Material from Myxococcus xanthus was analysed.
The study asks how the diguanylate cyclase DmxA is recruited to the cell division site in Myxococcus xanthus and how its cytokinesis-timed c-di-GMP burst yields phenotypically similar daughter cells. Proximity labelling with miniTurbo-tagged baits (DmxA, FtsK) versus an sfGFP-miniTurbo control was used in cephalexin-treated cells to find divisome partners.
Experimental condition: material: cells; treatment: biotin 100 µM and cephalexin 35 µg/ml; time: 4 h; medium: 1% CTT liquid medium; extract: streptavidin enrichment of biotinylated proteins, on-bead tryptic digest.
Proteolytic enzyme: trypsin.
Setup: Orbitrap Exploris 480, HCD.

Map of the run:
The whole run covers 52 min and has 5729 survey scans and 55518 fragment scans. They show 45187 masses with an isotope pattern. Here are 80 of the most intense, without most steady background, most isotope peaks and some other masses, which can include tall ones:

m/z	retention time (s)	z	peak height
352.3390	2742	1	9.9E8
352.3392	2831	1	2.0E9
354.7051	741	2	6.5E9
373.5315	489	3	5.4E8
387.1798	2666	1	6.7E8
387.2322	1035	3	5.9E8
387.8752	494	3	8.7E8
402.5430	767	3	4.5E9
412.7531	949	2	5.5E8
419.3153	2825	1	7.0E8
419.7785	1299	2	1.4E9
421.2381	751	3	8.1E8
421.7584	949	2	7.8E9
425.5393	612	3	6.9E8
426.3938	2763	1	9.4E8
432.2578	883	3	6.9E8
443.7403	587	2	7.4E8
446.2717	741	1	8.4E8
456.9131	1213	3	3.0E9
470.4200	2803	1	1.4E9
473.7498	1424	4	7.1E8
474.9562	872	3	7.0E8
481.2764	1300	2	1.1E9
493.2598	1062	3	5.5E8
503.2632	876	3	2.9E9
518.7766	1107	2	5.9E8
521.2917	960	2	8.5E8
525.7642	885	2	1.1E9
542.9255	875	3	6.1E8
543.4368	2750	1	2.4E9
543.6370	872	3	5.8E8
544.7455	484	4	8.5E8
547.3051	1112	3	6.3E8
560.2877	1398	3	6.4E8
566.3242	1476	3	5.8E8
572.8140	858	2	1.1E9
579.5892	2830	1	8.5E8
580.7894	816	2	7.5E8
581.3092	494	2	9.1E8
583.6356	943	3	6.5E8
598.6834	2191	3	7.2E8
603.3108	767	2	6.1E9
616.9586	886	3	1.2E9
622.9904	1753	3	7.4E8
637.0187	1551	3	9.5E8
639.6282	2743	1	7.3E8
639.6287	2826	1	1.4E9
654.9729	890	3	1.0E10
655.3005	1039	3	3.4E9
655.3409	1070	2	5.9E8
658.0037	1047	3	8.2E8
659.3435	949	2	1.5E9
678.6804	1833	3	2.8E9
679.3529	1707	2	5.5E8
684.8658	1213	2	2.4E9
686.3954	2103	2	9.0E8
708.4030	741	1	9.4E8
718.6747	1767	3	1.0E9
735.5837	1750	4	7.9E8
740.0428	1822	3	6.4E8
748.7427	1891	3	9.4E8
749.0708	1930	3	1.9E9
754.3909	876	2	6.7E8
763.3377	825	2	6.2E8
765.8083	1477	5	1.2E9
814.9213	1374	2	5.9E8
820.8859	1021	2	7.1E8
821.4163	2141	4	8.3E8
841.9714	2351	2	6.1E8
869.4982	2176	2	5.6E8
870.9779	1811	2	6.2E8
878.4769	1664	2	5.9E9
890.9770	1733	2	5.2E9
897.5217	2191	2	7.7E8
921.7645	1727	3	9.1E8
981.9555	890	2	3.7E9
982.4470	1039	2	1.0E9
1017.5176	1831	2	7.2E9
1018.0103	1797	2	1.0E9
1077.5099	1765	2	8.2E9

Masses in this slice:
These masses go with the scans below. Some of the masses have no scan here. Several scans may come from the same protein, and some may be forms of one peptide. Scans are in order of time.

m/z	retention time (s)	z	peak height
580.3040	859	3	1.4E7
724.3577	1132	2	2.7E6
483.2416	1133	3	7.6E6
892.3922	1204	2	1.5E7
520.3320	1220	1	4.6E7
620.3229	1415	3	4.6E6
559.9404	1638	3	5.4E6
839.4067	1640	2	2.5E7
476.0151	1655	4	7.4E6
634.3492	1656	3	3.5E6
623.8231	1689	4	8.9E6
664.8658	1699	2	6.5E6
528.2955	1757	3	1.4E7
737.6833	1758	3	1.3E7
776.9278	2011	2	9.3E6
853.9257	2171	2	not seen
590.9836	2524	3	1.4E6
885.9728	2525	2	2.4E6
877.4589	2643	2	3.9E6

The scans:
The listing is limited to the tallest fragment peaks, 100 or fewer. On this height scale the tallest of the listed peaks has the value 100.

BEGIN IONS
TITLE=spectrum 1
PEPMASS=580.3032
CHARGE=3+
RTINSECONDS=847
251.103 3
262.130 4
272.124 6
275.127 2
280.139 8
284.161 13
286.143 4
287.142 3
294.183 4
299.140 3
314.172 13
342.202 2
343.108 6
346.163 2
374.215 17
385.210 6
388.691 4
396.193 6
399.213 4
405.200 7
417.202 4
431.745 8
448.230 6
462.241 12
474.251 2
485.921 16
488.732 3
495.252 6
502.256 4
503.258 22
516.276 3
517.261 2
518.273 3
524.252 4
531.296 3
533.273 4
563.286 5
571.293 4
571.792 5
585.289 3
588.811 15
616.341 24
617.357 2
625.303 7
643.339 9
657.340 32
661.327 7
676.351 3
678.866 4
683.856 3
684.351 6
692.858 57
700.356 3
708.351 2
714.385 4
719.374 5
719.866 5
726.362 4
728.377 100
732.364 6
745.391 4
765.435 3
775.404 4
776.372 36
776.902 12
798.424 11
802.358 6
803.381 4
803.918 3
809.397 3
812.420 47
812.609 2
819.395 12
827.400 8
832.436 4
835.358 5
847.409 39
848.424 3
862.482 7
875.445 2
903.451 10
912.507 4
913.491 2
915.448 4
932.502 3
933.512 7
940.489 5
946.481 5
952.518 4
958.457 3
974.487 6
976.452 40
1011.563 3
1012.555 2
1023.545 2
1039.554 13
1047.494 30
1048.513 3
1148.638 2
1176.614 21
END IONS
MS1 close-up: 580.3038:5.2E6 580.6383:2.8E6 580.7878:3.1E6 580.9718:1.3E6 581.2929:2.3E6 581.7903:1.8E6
Rank 1: APDVWVPVAEGRWEK (leaning)
Annotated peaks:
462.241	y3
657.340	y5-18
678.866	y11^2
719.374	y12-18^2
719.866	y12-17^2
728.377	y12^2
732.364	b13^2
776.902	y13-18^2
875.445	y7
974.487	y8
Likely also present: IAEAC(+57.02)LEGAAR/2 at m/z 580.79, with b3 314.172, y4 374.215, b4 385.210, y5 503.258, y6 616.341, y7 776.372, y8 847.409, y9 976.452

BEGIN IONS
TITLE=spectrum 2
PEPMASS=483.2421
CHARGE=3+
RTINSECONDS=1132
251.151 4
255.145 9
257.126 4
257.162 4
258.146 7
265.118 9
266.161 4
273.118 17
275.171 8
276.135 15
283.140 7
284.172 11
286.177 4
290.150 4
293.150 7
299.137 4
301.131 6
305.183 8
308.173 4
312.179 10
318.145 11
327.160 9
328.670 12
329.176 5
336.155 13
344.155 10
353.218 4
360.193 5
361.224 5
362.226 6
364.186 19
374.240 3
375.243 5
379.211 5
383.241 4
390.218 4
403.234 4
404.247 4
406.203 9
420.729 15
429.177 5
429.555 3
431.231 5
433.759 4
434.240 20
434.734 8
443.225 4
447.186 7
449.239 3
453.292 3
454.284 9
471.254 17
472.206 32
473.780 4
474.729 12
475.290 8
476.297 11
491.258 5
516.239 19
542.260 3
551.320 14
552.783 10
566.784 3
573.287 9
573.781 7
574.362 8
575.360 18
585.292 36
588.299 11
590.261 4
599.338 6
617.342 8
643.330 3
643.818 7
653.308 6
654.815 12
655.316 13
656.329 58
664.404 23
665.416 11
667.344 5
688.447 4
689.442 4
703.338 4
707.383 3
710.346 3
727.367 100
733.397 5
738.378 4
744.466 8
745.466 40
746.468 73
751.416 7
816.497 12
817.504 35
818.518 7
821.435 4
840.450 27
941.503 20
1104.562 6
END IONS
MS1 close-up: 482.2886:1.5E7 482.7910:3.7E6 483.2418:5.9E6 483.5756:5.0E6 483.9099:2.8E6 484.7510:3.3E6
Rank 1: SGQAYTIAALC(+57.02)HR (confident)
Annotated peaks:
257.126	int(GQA)
273.118	b3
286.177	int(TIA)
293.150	y4^2
312.179	y2
318.145	int(AYT-18)
328.670	y5^2
336.155	int(AYT)
344.155	b4
364.186	y6^2
420.729	y7^2
449.239	int(AYTI)
471.254	y8^2
472.206	y3
552.783	y9^2
585.292	y4
588.299	y10^2
590.261	b6-18
643.330	y11-18^2
643.818	y11-17^2
656.329	y5
703.338	b7-18
710.346	y6-17
727.367	y6
840.450	y7
941.503	y8
1104.562	y9
Likely also present: LQHLSQAQAEGFYAVHK/4 at m/z 482.50, with y2 284.172, b3 379.211, y3 383.241, y5 617.342, b6 707.383, y7 821.435

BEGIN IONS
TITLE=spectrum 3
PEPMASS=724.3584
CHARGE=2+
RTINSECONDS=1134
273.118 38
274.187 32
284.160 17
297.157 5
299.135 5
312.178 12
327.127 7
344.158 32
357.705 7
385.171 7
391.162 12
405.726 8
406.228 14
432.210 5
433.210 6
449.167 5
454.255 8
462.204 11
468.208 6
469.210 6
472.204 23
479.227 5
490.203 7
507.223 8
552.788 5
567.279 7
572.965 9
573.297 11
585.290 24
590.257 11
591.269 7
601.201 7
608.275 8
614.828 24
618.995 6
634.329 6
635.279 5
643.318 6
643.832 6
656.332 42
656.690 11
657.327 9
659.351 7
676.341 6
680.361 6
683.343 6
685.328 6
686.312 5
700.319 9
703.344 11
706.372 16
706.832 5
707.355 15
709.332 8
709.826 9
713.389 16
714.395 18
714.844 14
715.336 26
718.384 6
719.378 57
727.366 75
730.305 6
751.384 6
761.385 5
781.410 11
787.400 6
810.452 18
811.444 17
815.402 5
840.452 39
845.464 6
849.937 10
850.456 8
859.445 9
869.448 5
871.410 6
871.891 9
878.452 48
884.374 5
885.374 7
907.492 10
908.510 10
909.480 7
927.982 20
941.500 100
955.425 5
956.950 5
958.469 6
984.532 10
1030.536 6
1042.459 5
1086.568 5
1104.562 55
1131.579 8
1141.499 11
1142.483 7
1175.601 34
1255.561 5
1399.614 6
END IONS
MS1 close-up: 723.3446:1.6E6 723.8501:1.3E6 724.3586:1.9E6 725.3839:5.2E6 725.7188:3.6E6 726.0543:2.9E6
Same neutral mass as scan 2, at another charge and at about the same time. Recurring here: scan 2's y3, y4, y5, y6, y7, y8, y9 and y9^2.
Rank 1: SGQAYTIAALC(+57.02)HR (confident)
Annotated peaks:
273.118	b3
312.178	y2
327.127	b4-17
344.158	b4
472.204	y3
479.227	a5
507.223	b5
552.788	y9^2
567.279	y4-18
585.290	y4
590.257	b6-18
608.275	b6
643.318	y11-18^2
656.332	y5
703.344	b7-18
727.366	y6
840.452	y7
941.500	y8
1086.568	y9-18
1104.562	y9
1175.601	y10

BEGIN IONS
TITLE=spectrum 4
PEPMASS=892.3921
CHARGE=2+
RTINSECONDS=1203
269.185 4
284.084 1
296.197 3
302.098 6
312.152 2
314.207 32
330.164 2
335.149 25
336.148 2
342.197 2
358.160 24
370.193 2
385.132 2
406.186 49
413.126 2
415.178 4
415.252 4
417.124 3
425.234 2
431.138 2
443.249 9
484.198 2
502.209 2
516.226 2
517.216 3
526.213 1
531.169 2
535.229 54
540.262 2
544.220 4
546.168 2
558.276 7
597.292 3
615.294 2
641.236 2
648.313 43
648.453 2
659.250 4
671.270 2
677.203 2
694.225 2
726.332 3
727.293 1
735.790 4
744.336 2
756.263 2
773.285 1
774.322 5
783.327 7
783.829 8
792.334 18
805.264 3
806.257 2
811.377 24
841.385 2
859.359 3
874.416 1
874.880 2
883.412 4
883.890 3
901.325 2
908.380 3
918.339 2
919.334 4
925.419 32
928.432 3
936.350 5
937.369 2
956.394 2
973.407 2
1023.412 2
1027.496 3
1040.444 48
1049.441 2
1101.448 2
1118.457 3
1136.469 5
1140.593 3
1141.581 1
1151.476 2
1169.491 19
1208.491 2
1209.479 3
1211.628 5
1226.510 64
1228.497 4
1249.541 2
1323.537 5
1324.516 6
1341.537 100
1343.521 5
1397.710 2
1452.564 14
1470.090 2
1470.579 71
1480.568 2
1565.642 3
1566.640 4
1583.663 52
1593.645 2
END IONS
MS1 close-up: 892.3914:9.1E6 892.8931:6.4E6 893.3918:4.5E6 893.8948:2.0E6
Rank 1: TVLEDGEDNYLEAC(+57.02)R (confident)
Annotated peaks:
296.197	b3-18
302.098	int(EDG)
314.207	b3
335.149	y2
358.160	int(LED)
406.186	y3
415.252	a4
417.124	int(DGED)
425.234	b4-18
431.138	int(EDGE)
443.249	b4
517.216	y4-18
535.229	y4
540.262	b5-18
558.276	b5
597.292	b6-18
615.294	b6
648.313	y5
671.270	y11^2
726.332	b7-18
735.790	y12^2
744.336	b7
783.327	y13-18^2
783.829	y13-17^2
792.334	y13^2
811.377	y6
859.359	b8
925.419	y7
973.407	b9
1023.412	y8-17
1040.444	y8
1118.457	b10-18
1136.469	b10
1151.476	y9-18
1169.491	y9
1208.491	y10-18
1209.479	y10-17
1226.510	y10
1324.516	y11-17
1341.537	y11
1452.564	y12-18
1470.579	y12
1565.642	y13-18
1566.640	y13-17
1583.663	y13

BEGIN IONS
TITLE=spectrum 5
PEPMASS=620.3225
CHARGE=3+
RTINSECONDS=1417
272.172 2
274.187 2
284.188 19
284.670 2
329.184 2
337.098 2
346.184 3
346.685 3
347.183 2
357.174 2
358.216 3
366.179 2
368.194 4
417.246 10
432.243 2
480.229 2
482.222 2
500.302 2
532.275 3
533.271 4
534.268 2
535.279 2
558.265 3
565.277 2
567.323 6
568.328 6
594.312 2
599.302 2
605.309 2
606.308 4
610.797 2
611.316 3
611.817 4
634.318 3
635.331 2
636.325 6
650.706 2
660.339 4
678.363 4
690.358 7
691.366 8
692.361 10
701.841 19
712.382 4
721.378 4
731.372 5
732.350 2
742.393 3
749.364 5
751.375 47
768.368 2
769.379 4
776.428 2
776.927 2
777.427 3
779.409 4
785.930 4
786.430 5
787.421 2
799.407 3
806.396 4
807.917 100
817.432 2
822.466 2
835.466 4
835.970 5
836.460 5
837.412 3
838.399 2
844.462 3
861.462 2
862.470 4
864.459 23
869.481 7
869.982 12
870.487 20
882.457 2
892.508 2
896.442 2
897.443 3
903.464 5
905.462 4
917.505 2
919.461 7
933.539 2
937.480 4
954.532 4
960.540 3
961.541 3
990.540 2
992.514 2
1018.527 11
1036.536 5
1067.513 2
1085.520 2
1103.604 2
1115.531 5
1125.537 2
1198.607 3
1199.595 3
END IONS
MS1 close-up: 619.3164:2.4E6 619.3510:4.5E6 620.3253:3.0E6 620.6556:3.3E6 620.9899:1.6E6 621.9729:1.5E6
Rank 1: MLIVMRPDATAQDIER (confident)
Annotated peaks:
357.174	int(QDI)
358.216	b3
417.246	y3
500.302	int(IVMR)
532.275	y4
558.265	y10^2
636.325	y11^2
660.339	y5
701.841	y12^2
731.372	y6
751.375	y13^2
799.407	y14-17^2
807.917	y14^2
864.459	y15^2
903.464	y8
1115.531	y10

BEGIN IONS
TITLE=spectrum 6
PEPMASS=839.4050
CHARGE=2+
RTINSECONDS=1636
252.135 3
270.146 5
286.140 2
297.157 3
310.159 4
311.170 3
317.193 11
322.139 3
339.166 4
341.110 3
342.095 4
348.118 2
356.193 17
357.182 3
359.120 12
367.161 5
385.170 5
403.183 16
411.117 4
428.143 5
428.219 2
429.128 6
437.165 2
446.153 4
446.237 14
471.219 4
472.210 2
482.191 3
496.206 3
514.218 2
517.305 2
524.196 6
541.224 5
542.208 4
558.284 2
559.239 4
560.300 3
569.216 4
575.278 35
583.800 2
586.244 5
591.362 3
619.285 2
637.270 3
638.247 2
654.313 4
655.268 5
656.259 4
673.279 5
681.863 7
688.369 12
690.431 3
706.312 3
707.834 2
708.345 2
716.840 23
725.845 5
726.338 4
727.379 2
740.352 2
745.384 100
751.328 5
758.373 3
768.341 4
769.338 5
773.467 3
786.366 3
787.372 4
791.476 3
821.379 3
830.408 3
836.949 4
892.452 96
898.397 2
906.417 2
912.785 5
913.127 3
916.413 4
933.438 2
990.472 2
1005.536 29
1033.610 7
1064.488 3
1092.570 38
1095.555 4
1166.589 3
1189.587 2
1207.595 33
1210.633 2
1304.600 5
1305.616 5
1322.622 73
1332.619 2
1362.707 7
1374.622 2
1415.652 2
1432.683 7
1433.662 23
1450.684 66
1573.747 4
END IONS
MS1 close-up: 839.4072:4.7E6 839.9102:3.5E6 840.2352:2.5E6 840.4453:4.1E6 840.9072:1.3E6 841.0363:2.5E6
Rank 1: NIQDDSLFGIEEAAR (confident)
Annotated peaks:
317.193	y3
339.166	b3-17
356.193	b3
359.120	int(QDD)
446.153	int(QDDS)
446.237	y4
471.219	b4
569.216	b5-17
575.278	y5
586.244	b5
655.268	b6-18
656.259	b6-17
673.279	b6
688.369	y6
716.840	y13-18^2
725.845	y13^2
727.379	y7-18
745.384	y7
758.373	a7
769.338	b7-17
786.366	b7
830.408	precursor-18^2
892.452	y8
916.413	b8-17
933.438	b8
1005.536	y9
1092.570	y10
1189.587	y11-18
1207.595	y11
1322.622	y12
1433.662	y13-17
1450.684	y13

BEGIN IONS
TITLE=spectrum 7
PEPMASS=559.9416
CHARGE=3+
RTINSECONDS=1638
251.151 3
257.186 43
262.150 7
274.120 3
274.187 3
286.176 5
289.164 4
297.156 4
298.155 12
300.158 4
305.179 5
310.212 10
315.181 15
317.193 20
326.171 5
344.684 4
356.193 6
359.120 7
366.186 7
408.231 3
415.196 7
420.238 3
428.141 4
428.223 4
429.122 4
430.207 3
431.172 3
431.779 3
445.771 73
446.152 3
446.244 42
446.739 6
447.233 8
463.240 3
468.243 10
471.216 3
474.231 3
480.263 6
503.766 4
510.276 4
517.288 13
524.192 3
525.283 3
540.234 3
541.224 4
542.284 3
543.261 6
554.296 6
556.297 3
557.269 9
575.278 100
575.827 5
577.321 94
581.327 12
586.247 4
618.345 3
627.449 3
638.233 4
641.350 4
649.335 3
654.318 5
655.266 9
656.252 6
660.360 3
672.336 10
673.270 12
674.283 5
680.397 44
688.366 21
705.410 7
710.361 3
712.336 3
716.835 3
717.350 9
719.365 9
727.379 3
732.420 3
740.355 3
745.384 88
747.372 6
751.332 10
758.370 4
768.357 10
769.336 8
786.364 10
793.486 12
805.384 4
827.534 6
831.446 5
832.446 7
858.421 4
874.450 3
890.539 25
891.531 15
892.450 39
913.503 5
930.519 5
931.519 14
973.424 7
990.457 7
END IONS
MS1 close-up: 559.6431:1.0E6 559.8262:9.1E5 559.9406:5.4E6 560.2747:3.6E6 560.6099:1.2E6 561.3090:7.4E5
Same neutral mass as scan 6, at another charge and at about the same time. The peaks in common include scan 6's b6, b7, y3, y4, y5, y6, y7 and y8.
Rank 1: NIQDDSLFGIEEAAR (confident)
Annotated peaks:
317.193	y3
344.684	y6^2
356.193	b3
359.120	int(QDD)
428.223	y4-18
446.152	int(QDDS)
446.244	y4
471.216	b4
557.269	y5-18
575.278	y5
586.247	b5
655.266	b6-18
656.252	b6-17
673.270	b6
688.366	y6
716.835	y13-18^2
727.379	y7-18
745.384	y7
758.370	a7
768.357	b7-18
769.336	b7-17
786.364	b7
874.450	y8-18
892.450	y8
973.424	b9-17
990.457	b9

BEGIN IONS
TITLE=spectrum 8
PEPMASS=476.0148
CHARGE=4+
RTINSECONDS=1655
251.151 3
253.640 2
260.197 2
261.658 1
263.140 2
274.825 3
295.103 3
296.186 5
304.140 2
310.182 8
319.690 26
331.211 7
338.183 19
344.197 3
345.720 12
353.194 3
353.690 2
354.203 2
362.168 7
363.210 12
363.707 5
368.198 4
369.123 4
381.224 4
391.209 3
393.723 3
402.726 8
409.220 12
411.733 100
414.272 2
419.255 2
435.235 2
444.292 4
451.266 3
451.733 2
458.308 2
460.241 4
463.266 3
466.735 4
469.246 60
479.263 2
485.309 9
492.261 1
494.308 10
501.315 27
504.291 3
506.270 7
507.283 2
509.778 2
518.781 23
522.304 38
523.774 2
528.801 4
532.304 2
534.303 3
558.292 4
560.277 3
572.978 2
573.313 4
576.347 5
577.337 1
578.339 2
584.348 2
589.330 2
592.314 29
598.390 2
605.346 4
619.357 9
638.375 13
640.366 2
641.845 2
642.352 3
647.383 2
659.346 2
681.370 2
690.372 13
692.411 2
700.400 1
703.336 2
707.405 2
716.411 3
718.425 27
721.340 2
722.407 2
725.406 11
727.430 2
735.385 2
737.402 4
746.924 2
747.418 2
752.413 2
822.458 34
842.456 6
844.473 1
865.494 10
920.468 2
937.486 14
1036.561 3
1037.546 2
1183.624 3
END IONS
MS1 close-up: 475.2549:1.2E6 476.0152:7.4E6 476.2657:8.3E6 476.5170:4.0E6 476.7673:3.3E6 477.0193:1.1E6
Rank 1: ALSHLPVFVDPSHGIGVR (confident)
Annotated peaks:
251.151	int(HL)
261.658	b5^2
274.825	y8^3
310.182	b6^2
319.690	y6^2
331.211	y3
338.183	int(LSH)
344.197	int(PVF)
354.203	y7-18^2
363.210	y7^2
381.224	a4
391.209	b4-18
402.726	y8-18^2
409.220	b4
411.733	y8^2
435.235	int(SHLP)
444.292	y4
451.266	int(LSHL)
460.241	y9-18^2
469.246	y9^2
494.308	a5
501.315	y5
504.291	b5-18
509.778	y10-18^2
518.781	y10^2
522.304	b5
558.292	int(PVFVD)
572.978	y16^3
573.313	y16^3 isotope
592.314	y11^2
619.357	b6
638.375	y6
641.845	y12^2
642.352	y12^2 isotope
681.370	y13-18^2
690.372	y13^2
718.425	b7
725.406	y7
746.924	y14^2
822.458	y8
865.494	b8
920.468	y9-17
937.486	y9
1036.561	y10
1183.624	y11

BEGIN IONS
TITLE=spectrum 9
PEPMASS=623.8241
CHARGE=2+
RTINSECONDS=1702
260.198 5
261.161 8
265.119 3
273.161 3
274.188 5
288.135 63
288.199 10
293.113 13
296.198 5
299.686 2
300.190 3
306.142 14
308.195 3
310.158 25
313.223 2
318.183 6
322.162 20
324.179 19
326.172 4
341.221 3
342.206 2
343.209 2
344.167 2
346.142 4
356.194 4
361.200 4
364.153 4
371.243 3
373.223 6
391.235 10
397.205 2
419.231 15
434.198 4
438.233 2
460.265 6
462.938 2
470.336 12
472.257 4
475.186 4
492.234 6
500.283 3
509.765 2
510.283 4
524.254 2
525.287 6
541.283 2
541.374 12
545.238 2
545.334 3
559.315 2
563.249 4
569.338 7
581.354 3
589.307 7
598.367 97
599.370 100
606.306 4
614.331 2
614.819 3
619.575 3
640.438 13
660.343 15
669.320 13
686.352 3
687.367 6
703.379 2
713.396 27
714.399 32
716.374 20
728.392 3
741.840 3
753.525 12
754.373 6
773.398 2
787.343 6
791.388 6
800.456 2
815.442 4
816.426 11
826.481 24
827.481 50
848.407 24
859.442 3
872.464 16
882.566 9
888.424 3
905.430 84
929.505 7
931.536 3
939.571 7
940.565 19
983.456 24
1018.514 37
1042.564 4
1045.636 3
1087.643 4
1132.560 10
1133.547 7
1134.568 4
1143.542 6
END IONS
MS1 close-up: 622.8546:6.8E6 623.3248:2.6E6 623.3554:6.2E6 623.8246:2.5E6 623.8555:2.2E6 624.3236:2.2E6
Rank 1: INIGGMAEVWR as its M+1 isotope (confident)
Annotated peaks:
313.223	a3
322.162	y5-17^2
341.221	b3
344.167	y2-17
361.200	y2
438.233	b5-17
460.265	y3
509.765	y9^2
589.307	y4
614.331	precursor-18^2
614.819	precursor-17^2
660.343	y5
791.388	y6
848.407	y7
905.430	y8
1018.514	y9
1132.560	y10

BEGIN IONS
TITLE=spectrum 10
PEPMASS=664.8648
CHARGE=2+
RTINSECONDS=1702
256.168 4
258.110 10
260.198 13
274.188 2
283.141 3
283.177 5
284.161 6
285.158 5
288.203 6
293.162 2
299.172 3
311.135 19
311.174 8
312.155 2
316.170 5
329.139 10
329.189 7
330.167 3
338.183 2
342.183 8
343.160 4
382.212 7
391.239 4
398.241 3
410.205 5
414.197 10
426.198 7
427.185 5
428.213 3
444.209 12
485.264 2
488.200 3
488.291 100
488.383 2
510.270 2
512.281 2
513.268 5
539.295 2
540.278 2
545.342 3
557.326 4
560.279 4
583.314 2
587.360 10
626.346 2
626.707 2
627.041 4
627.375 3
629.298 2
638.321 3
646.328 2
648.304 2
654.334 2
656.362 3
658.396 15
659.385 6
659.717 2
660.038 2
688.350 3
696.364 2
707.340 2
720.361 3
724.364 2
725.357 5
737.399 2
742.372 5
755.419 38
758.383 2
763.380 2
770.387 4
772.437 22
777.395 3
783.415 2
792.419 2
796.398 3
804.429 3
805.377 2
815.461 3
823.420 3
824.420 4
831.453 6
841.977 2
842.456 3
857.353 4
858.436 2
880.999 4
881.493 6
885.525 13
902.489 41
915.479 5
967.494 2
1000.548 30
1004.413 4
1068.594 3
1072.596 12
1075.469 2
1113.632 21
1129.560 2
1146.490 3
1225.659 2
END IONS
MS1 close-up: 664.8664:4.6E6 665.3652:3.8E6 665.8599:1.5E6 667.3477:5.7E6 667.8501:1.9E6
Rank 1: NTLDLNAVPMLK (confident)
Annotated peaks:
260.198	y2
285.158	int(NAV)
299.172	int(LNA)
311.174	b3-18
312.155	b3-17
330.167	int(TLD)
342.183	int(PML)
343.160	int(DLN)
382.212	int(NAVP)
391.239	y3
398.241	int(LNAV)
414.197	int(DLNA)
426.198	b4-18
427.185	b4-17
444.209	b4
488.291	y4
557.326	y10^2
587.360	y5
656.362	precursor-17^2
658.396	y6
724.364	b7-18
725.357	b7-17
742.372	b7
755.419	y7-17
772.437	y7
823.420	b8-18
824.420	b8-17
885.525	y8
1000.548	y9
1113.632	y10

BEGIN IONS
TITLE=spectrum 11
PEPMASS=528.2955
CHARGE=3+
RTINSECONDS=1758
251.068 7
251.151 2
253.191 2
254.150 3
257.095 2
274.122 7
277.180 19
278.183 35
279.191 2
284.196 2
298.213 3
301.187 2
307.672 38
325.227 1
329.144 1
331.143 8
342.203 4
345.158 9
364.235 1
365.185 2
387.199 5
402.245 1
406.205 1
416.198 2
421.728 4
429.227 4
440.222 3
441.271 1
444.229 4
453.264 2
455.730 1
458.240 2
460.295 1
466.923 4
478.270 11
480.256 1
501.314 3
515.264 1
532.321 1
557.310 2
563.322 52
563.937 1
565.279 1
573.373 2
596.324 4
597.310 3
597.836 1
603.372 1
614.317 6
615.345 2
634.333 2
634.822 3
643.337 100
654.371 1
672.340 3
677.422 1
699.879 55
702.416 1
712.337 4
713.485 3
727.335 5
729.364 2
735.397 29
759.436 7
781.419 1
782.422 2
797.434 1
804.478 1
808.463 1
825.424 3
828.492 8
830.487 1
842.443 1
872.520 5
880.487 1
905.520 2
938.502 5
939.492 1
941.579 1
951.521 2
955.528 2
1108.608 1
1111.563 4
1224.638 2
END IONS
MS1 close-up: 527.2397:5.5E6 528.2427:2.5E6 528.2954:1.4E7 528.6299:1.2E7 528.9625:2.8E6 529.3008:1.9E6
Rank 1: LAIC(+57.02)AVLLDARPDR (confident)
Annotated peaks:
274.122	int(IC(+57.02))
284.196	int(AVL)
298.213	b3
307.672	y5^2
331.143	int(C(+57.02)AV)
342.203	int(LLD)
345.158	int(AIC(+57.02))
365.185	y6^2
387.199	y3
416.198	int(AIC(+57.02)A)
421.728	y7^2
429.227	y11^3
440.222	int(DARP)
441.271	int(VLLD)
444.229	int(IC(+57.02)AV)
458.240	b4
466.923	y12^3
478.270	y8^2
563.322	y10^2
596.324	y5-18
597.310	y5-17
634.333	y11-18^2
634.822	y11-17^2
643.337	y11^2
699.879	y12^2
712.337	y6-17
729.364	y6
735.397	y13^2
825.424	y7-17
842.443	y7
938.502	y8-17
955.528	y8
1108.608	y10-17

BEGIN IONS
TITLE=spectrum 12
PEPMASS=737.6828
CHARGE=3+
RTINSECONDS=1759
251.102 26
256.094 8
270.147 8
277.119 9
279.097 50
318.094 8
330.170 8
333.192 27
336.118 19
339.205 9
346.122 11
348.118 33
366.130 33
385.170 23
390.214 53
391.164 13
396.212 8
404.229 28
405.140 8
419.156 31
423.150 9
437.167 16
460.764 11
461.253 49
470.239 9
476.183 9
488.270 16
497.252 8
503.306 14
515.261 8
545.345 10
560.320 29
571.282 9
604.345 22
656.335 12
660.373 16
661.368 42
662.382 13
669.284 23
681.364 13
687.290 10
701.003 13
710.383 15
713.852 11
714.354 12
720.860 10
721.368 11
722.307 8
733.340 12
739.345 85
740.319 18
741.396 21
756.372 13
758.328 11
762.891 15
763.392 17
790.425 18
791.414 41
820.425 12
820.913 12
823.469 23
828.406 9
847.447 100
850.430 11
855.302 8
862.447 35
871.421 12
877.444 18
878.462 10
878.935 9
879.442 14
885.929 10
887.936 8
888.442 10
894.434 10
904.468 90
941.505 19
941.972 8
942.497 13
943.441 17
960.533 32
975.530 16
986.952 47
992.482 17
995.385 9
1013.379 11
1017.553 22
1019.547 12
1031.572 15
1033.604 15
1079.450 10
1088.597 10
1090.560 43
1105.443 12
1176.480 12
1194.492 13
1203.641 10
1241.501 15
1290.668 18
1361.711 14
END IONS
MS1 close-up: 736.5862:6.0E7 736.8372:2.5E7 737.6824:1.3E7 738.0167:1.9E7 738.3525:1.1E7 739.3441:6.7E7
Rank 1: no reliable match

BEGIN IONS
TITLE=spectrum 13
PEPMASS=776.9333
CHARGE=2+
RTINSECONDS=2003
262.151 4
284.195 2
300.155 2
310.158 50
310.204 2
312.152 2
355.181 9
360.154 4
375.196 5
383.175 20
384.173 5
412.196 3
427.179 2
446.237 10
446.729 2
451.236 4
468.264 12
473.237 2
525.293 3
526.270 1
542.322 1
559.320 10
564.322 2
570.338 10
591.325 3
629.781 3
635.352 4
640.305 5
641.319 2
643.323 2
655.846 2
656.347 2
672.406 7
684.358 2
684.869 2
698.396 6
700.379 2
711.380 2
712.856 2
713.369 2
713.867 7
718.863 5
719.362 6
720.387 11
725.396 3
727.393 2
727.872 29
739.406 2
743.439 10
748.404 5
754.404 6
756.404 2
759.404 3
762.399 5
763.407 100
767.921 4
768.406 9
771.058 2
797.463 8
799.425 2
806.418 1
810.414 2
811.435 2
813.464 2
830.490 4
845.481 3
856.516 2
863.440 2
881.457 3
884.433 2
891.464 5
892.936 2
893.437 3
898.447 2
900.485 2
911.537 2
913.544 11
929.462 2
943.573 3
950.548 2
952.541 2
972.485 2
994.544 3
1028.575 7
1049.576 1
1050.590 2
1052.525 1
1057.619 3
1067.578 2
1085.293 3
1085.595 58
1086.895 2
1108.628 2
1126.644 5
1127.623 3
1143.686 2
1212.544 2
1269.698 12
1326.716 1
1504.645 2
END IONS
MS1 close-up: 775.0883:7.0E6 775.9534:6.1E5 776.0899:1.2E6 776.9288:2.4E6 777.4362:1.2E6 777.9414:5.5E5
Rank 1: LK(+226.08)GDGLALLAEAR (fairly confident)
Annotated peaks:
375.196	y3
446.237	y4
451.236	b2-17
468.264	b2
525.293	b3
559.320	y5
640.305	b4
672.406	y6
711.380	y12-18^2
720.387	y12^2
743.439	y7
767.921	precursor-18^2
768.406	precursor-17^2
810.414	b6
856.516	y8
863.440	b7-18
881.457	b7
913.544	y9
994.544	b8
1028.575	y10
1067.578	y11-18
1085.595	y11

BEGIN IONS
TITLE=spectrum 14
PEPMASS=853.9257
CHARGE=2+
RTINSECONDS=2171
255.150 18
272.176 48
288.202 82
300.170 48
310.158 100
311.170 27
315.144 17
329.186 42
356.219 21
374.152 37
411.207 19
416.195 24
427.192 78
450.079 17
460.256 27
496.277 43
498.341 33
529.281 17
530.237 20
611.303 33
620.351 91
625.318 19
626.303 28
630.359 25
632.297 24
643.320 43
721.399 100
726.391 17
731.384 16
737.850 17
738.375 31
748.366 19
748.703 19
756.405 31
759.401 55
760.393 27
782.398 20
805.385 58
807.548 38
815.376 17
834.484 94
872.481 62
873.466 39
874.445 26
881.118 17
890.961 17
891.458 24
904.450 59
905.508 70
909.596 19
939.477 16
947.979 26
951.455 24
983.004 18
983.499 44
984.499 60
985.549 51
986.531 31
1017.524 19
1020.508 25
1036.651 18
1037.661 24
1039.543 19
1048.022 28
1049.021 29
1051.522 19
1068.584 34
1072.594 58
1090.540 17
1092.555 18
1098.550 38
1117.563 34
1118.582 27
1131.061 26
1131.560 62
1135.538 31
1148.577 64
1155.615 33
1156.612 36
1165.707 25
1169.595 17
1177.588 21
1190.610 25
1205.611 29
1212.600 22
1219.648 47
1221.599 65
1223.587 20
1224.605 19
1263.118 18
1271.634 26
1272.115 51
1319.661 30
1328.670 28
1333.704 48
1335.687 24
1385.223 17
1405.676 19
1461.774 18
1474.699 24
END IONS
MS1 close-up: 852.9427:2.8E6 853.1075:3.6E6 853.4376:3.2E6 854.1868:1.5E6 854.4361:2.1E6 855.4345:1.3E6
Rank 1: NMQNFSLLEAVGDLR (confident)
Annotated peaks:
288.202	y2
374.152	b3
460.256	y4
630.359	y6
731.384	y13^2
759.401	y7
872.481	y8
985.549	y9
1072.594	y10
1219.648	y11
1333.704	y12
1461.774	y13
Likely also present: YEETLREVDQAASYALTGAVFAR/3 at m/z 854.09, with y6 620.351, y7 721.399, y8 834.484, y10 1068.584, y11 1155.615

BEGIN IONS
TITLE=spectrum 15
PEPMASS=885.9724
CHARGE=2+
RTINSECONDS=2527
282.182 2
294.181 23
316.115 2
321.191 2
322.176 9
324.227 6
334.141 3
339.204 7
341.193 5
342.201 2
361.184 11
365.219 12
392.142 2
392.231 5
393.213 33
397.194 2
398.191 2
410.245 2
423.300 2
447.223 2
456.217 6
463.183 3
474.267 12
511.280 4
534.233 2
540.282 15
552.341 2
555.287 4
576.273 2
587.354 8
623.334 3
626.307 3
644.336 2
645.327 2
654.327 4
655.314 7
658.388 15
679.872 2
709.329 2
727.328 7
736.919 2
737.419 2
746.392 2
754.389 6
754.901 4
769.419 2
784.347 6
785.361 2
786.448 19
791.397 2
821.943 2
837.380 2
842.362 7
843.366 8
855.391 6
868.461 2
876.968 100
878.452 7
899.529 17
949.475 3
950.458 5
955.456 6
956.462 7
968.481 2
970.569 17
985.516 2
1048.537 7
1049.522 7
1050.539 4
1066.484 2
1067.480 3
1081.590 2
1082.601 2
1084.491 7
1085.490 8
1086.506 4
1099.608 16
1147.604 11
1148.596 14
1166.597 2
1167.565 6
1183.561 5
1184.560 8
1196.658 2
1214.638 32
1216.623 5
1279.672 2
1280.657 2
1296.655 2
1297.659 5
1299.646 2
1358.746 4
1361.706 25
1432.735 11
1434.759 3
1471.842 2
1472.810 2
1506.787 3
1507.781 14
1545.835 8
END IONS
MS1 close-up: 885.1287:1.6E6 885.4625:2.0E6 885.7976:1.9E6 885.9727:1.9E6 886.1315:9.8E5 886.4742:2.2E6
Rank 1: QPLAFDEALQAIIDAR (confident)
Annotated peaks:
282.182	int(PLA)
316.115	int(DEA)
321.191	b3-18
322.176	b3-17
334.141	int(AFD)
339.204	b3
342.201	int(IID)
361.184	y3
392.231	b4-18
393.213	b4-17
410.245	b4
447.223	int(LAFD)
463.183	int(AFDE)
474.267	y4
540.282	b5-17
587.354	y5
654.327	b6-18
655.314	b6-17
658.388	y6
769.419	y7-17
784.347	b7-17
786.448	y7
821.943	y15^2
855.391	b8-17
876.968	precursor-18^2
899.529	y8
968.481	b9-17
970.569	y9
1081.590	y10-18
1082.601	y10-18 isotope
1099.608	y10
1166.597	b11-18
1167.565	b11-17
1214.638	y11
1279.672	b12-18
1280.657	b12-17
1361.706	y12
1432.735	y13
1507.781	b14-18
1545.835	y14

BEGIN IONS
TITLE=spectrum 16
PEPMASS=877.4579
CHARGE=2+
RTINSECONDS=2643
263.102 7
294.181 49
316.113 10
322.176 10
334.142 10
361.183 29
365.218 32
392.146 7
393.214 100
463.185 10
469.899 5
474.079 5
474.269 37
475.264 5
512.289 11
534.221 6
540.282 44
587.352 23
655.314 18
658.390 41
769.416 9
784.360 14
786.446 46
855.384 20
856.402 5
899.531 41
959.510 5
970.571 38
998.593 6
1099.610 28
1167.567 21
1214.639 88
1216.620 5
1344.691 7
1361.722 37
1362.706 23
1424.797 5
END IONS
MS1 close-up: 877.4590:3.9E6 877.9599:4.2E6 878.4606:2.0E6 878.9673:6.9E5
Compared with scan 15, the neutral mass is about 17.03 Da lighter. Shared peaks include that scan's y5, y6, y7, y8, y9, y10, y11 and y12. Shifted by that mass: scan 15's b3 to 322.176, b4 to 393.214.
Rank 1: (-17.03)-QPLAFDEALQAIIDAR (confident)
Annotated peaks:
263.102	int(FD)
294.181	a3
316.113	int(DEA)
322.176	b3
334.142	int(AFD)
361.183	y3
365.218	a4
392.146	int(FDE)
393.214	b4
463.185	int(AFDE)
474.269	y4
512.289	a5
540.282	b5
587.352	y5
655.314	b6
658.390	y6
769.416	y7-17
784.360	b7
786.446	y7
855.384	b8
899.531	y8
970.571	y9
1099.610	y10
1167.567	b11
1214.639	y11
1344.691	y12-17
1361.722	y12

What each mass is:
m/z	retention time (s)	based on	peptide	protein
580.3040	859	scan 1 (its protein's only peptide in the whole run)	APDVWVPVAEGRWEK (uncertain)	Uncharacterized protein (A0A7Y4MUQ3), if the peptide is right (rests on one peptide)
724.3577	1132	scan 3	SGQAYTIAALC(+57.02)HR	Uncharacterized protein (Q1CWH4)
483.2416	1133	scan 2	SGQAYTIAALC(+57.02)HR	Uncharacterized protein (Q1CWH4)
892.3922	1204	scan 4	TVLEDGEDNYLEAC(+57.02)R	Uncharacterized protein (Q1CWH4)
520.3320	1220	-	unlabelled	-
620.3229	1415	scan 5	MLIVMRPDATAQDIER	aroF
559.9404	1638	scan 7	NIQDDSLFGIEEAAR	Uncharacterized protein (Q1CWH4)
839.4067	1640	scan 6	NIQDDSLFGIEEAAR	Uncharacterized protein (Q1CWH4)
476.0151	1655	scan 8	ALSHLPVFVDPSHGIGVR	aroF
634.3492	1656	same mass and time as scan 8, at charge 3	ALSHLPVFVDPSHGIGVR	aroF
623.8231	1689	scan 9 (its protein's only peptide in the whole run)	INIGGMAEVWR as its M+1 isotope	Protein kinase (A0AAE6G475) (rests on one peptide)
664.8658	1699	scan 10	NTLDLNAVPMLK	aroF
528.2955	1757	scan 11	LAIC(+57.02)AVLLDARPDR	Uncharacterized protein (Q1CWH4)
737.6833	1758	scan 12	unlabelled	-
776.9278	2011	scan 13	LK(+226.08)GDGLALLAEAR	aroF
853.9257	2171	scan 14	NMQNFSLLEAVGDLR	aroF
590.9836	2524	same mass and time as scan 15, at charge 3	QPLAFDEALQAIIDAR	Uncharacterized protein (Q1CWH4)
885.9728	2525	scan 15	QPLAFDEALQAIIDAR	Uncharacterized protein (Q1CWH4)
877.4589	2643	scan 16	(-17.03)-QPLAFDEALQAIIDAR	Uncharacterized protein (Q1CWH4)

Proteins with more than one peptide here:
- Scans 2, 3, 4, 6, 7, 11, 15 and 16: 5 peptides of Uncharacterized protein (MXAN_7136, Q1CWH4). These scans cover residues 8-22, 33-45, 47-60, 164-178 and 184-199 of its 275 residues.
- Scans 5, 8, 10, 13 and 14: 5 peptides of 3-deoxy-7-phosphoheptulonate synthase (aroF, A0A7Y4ILN5). These scans cover residues 1-16, 142-154, 187-201 and 248-277 of its 341 residues.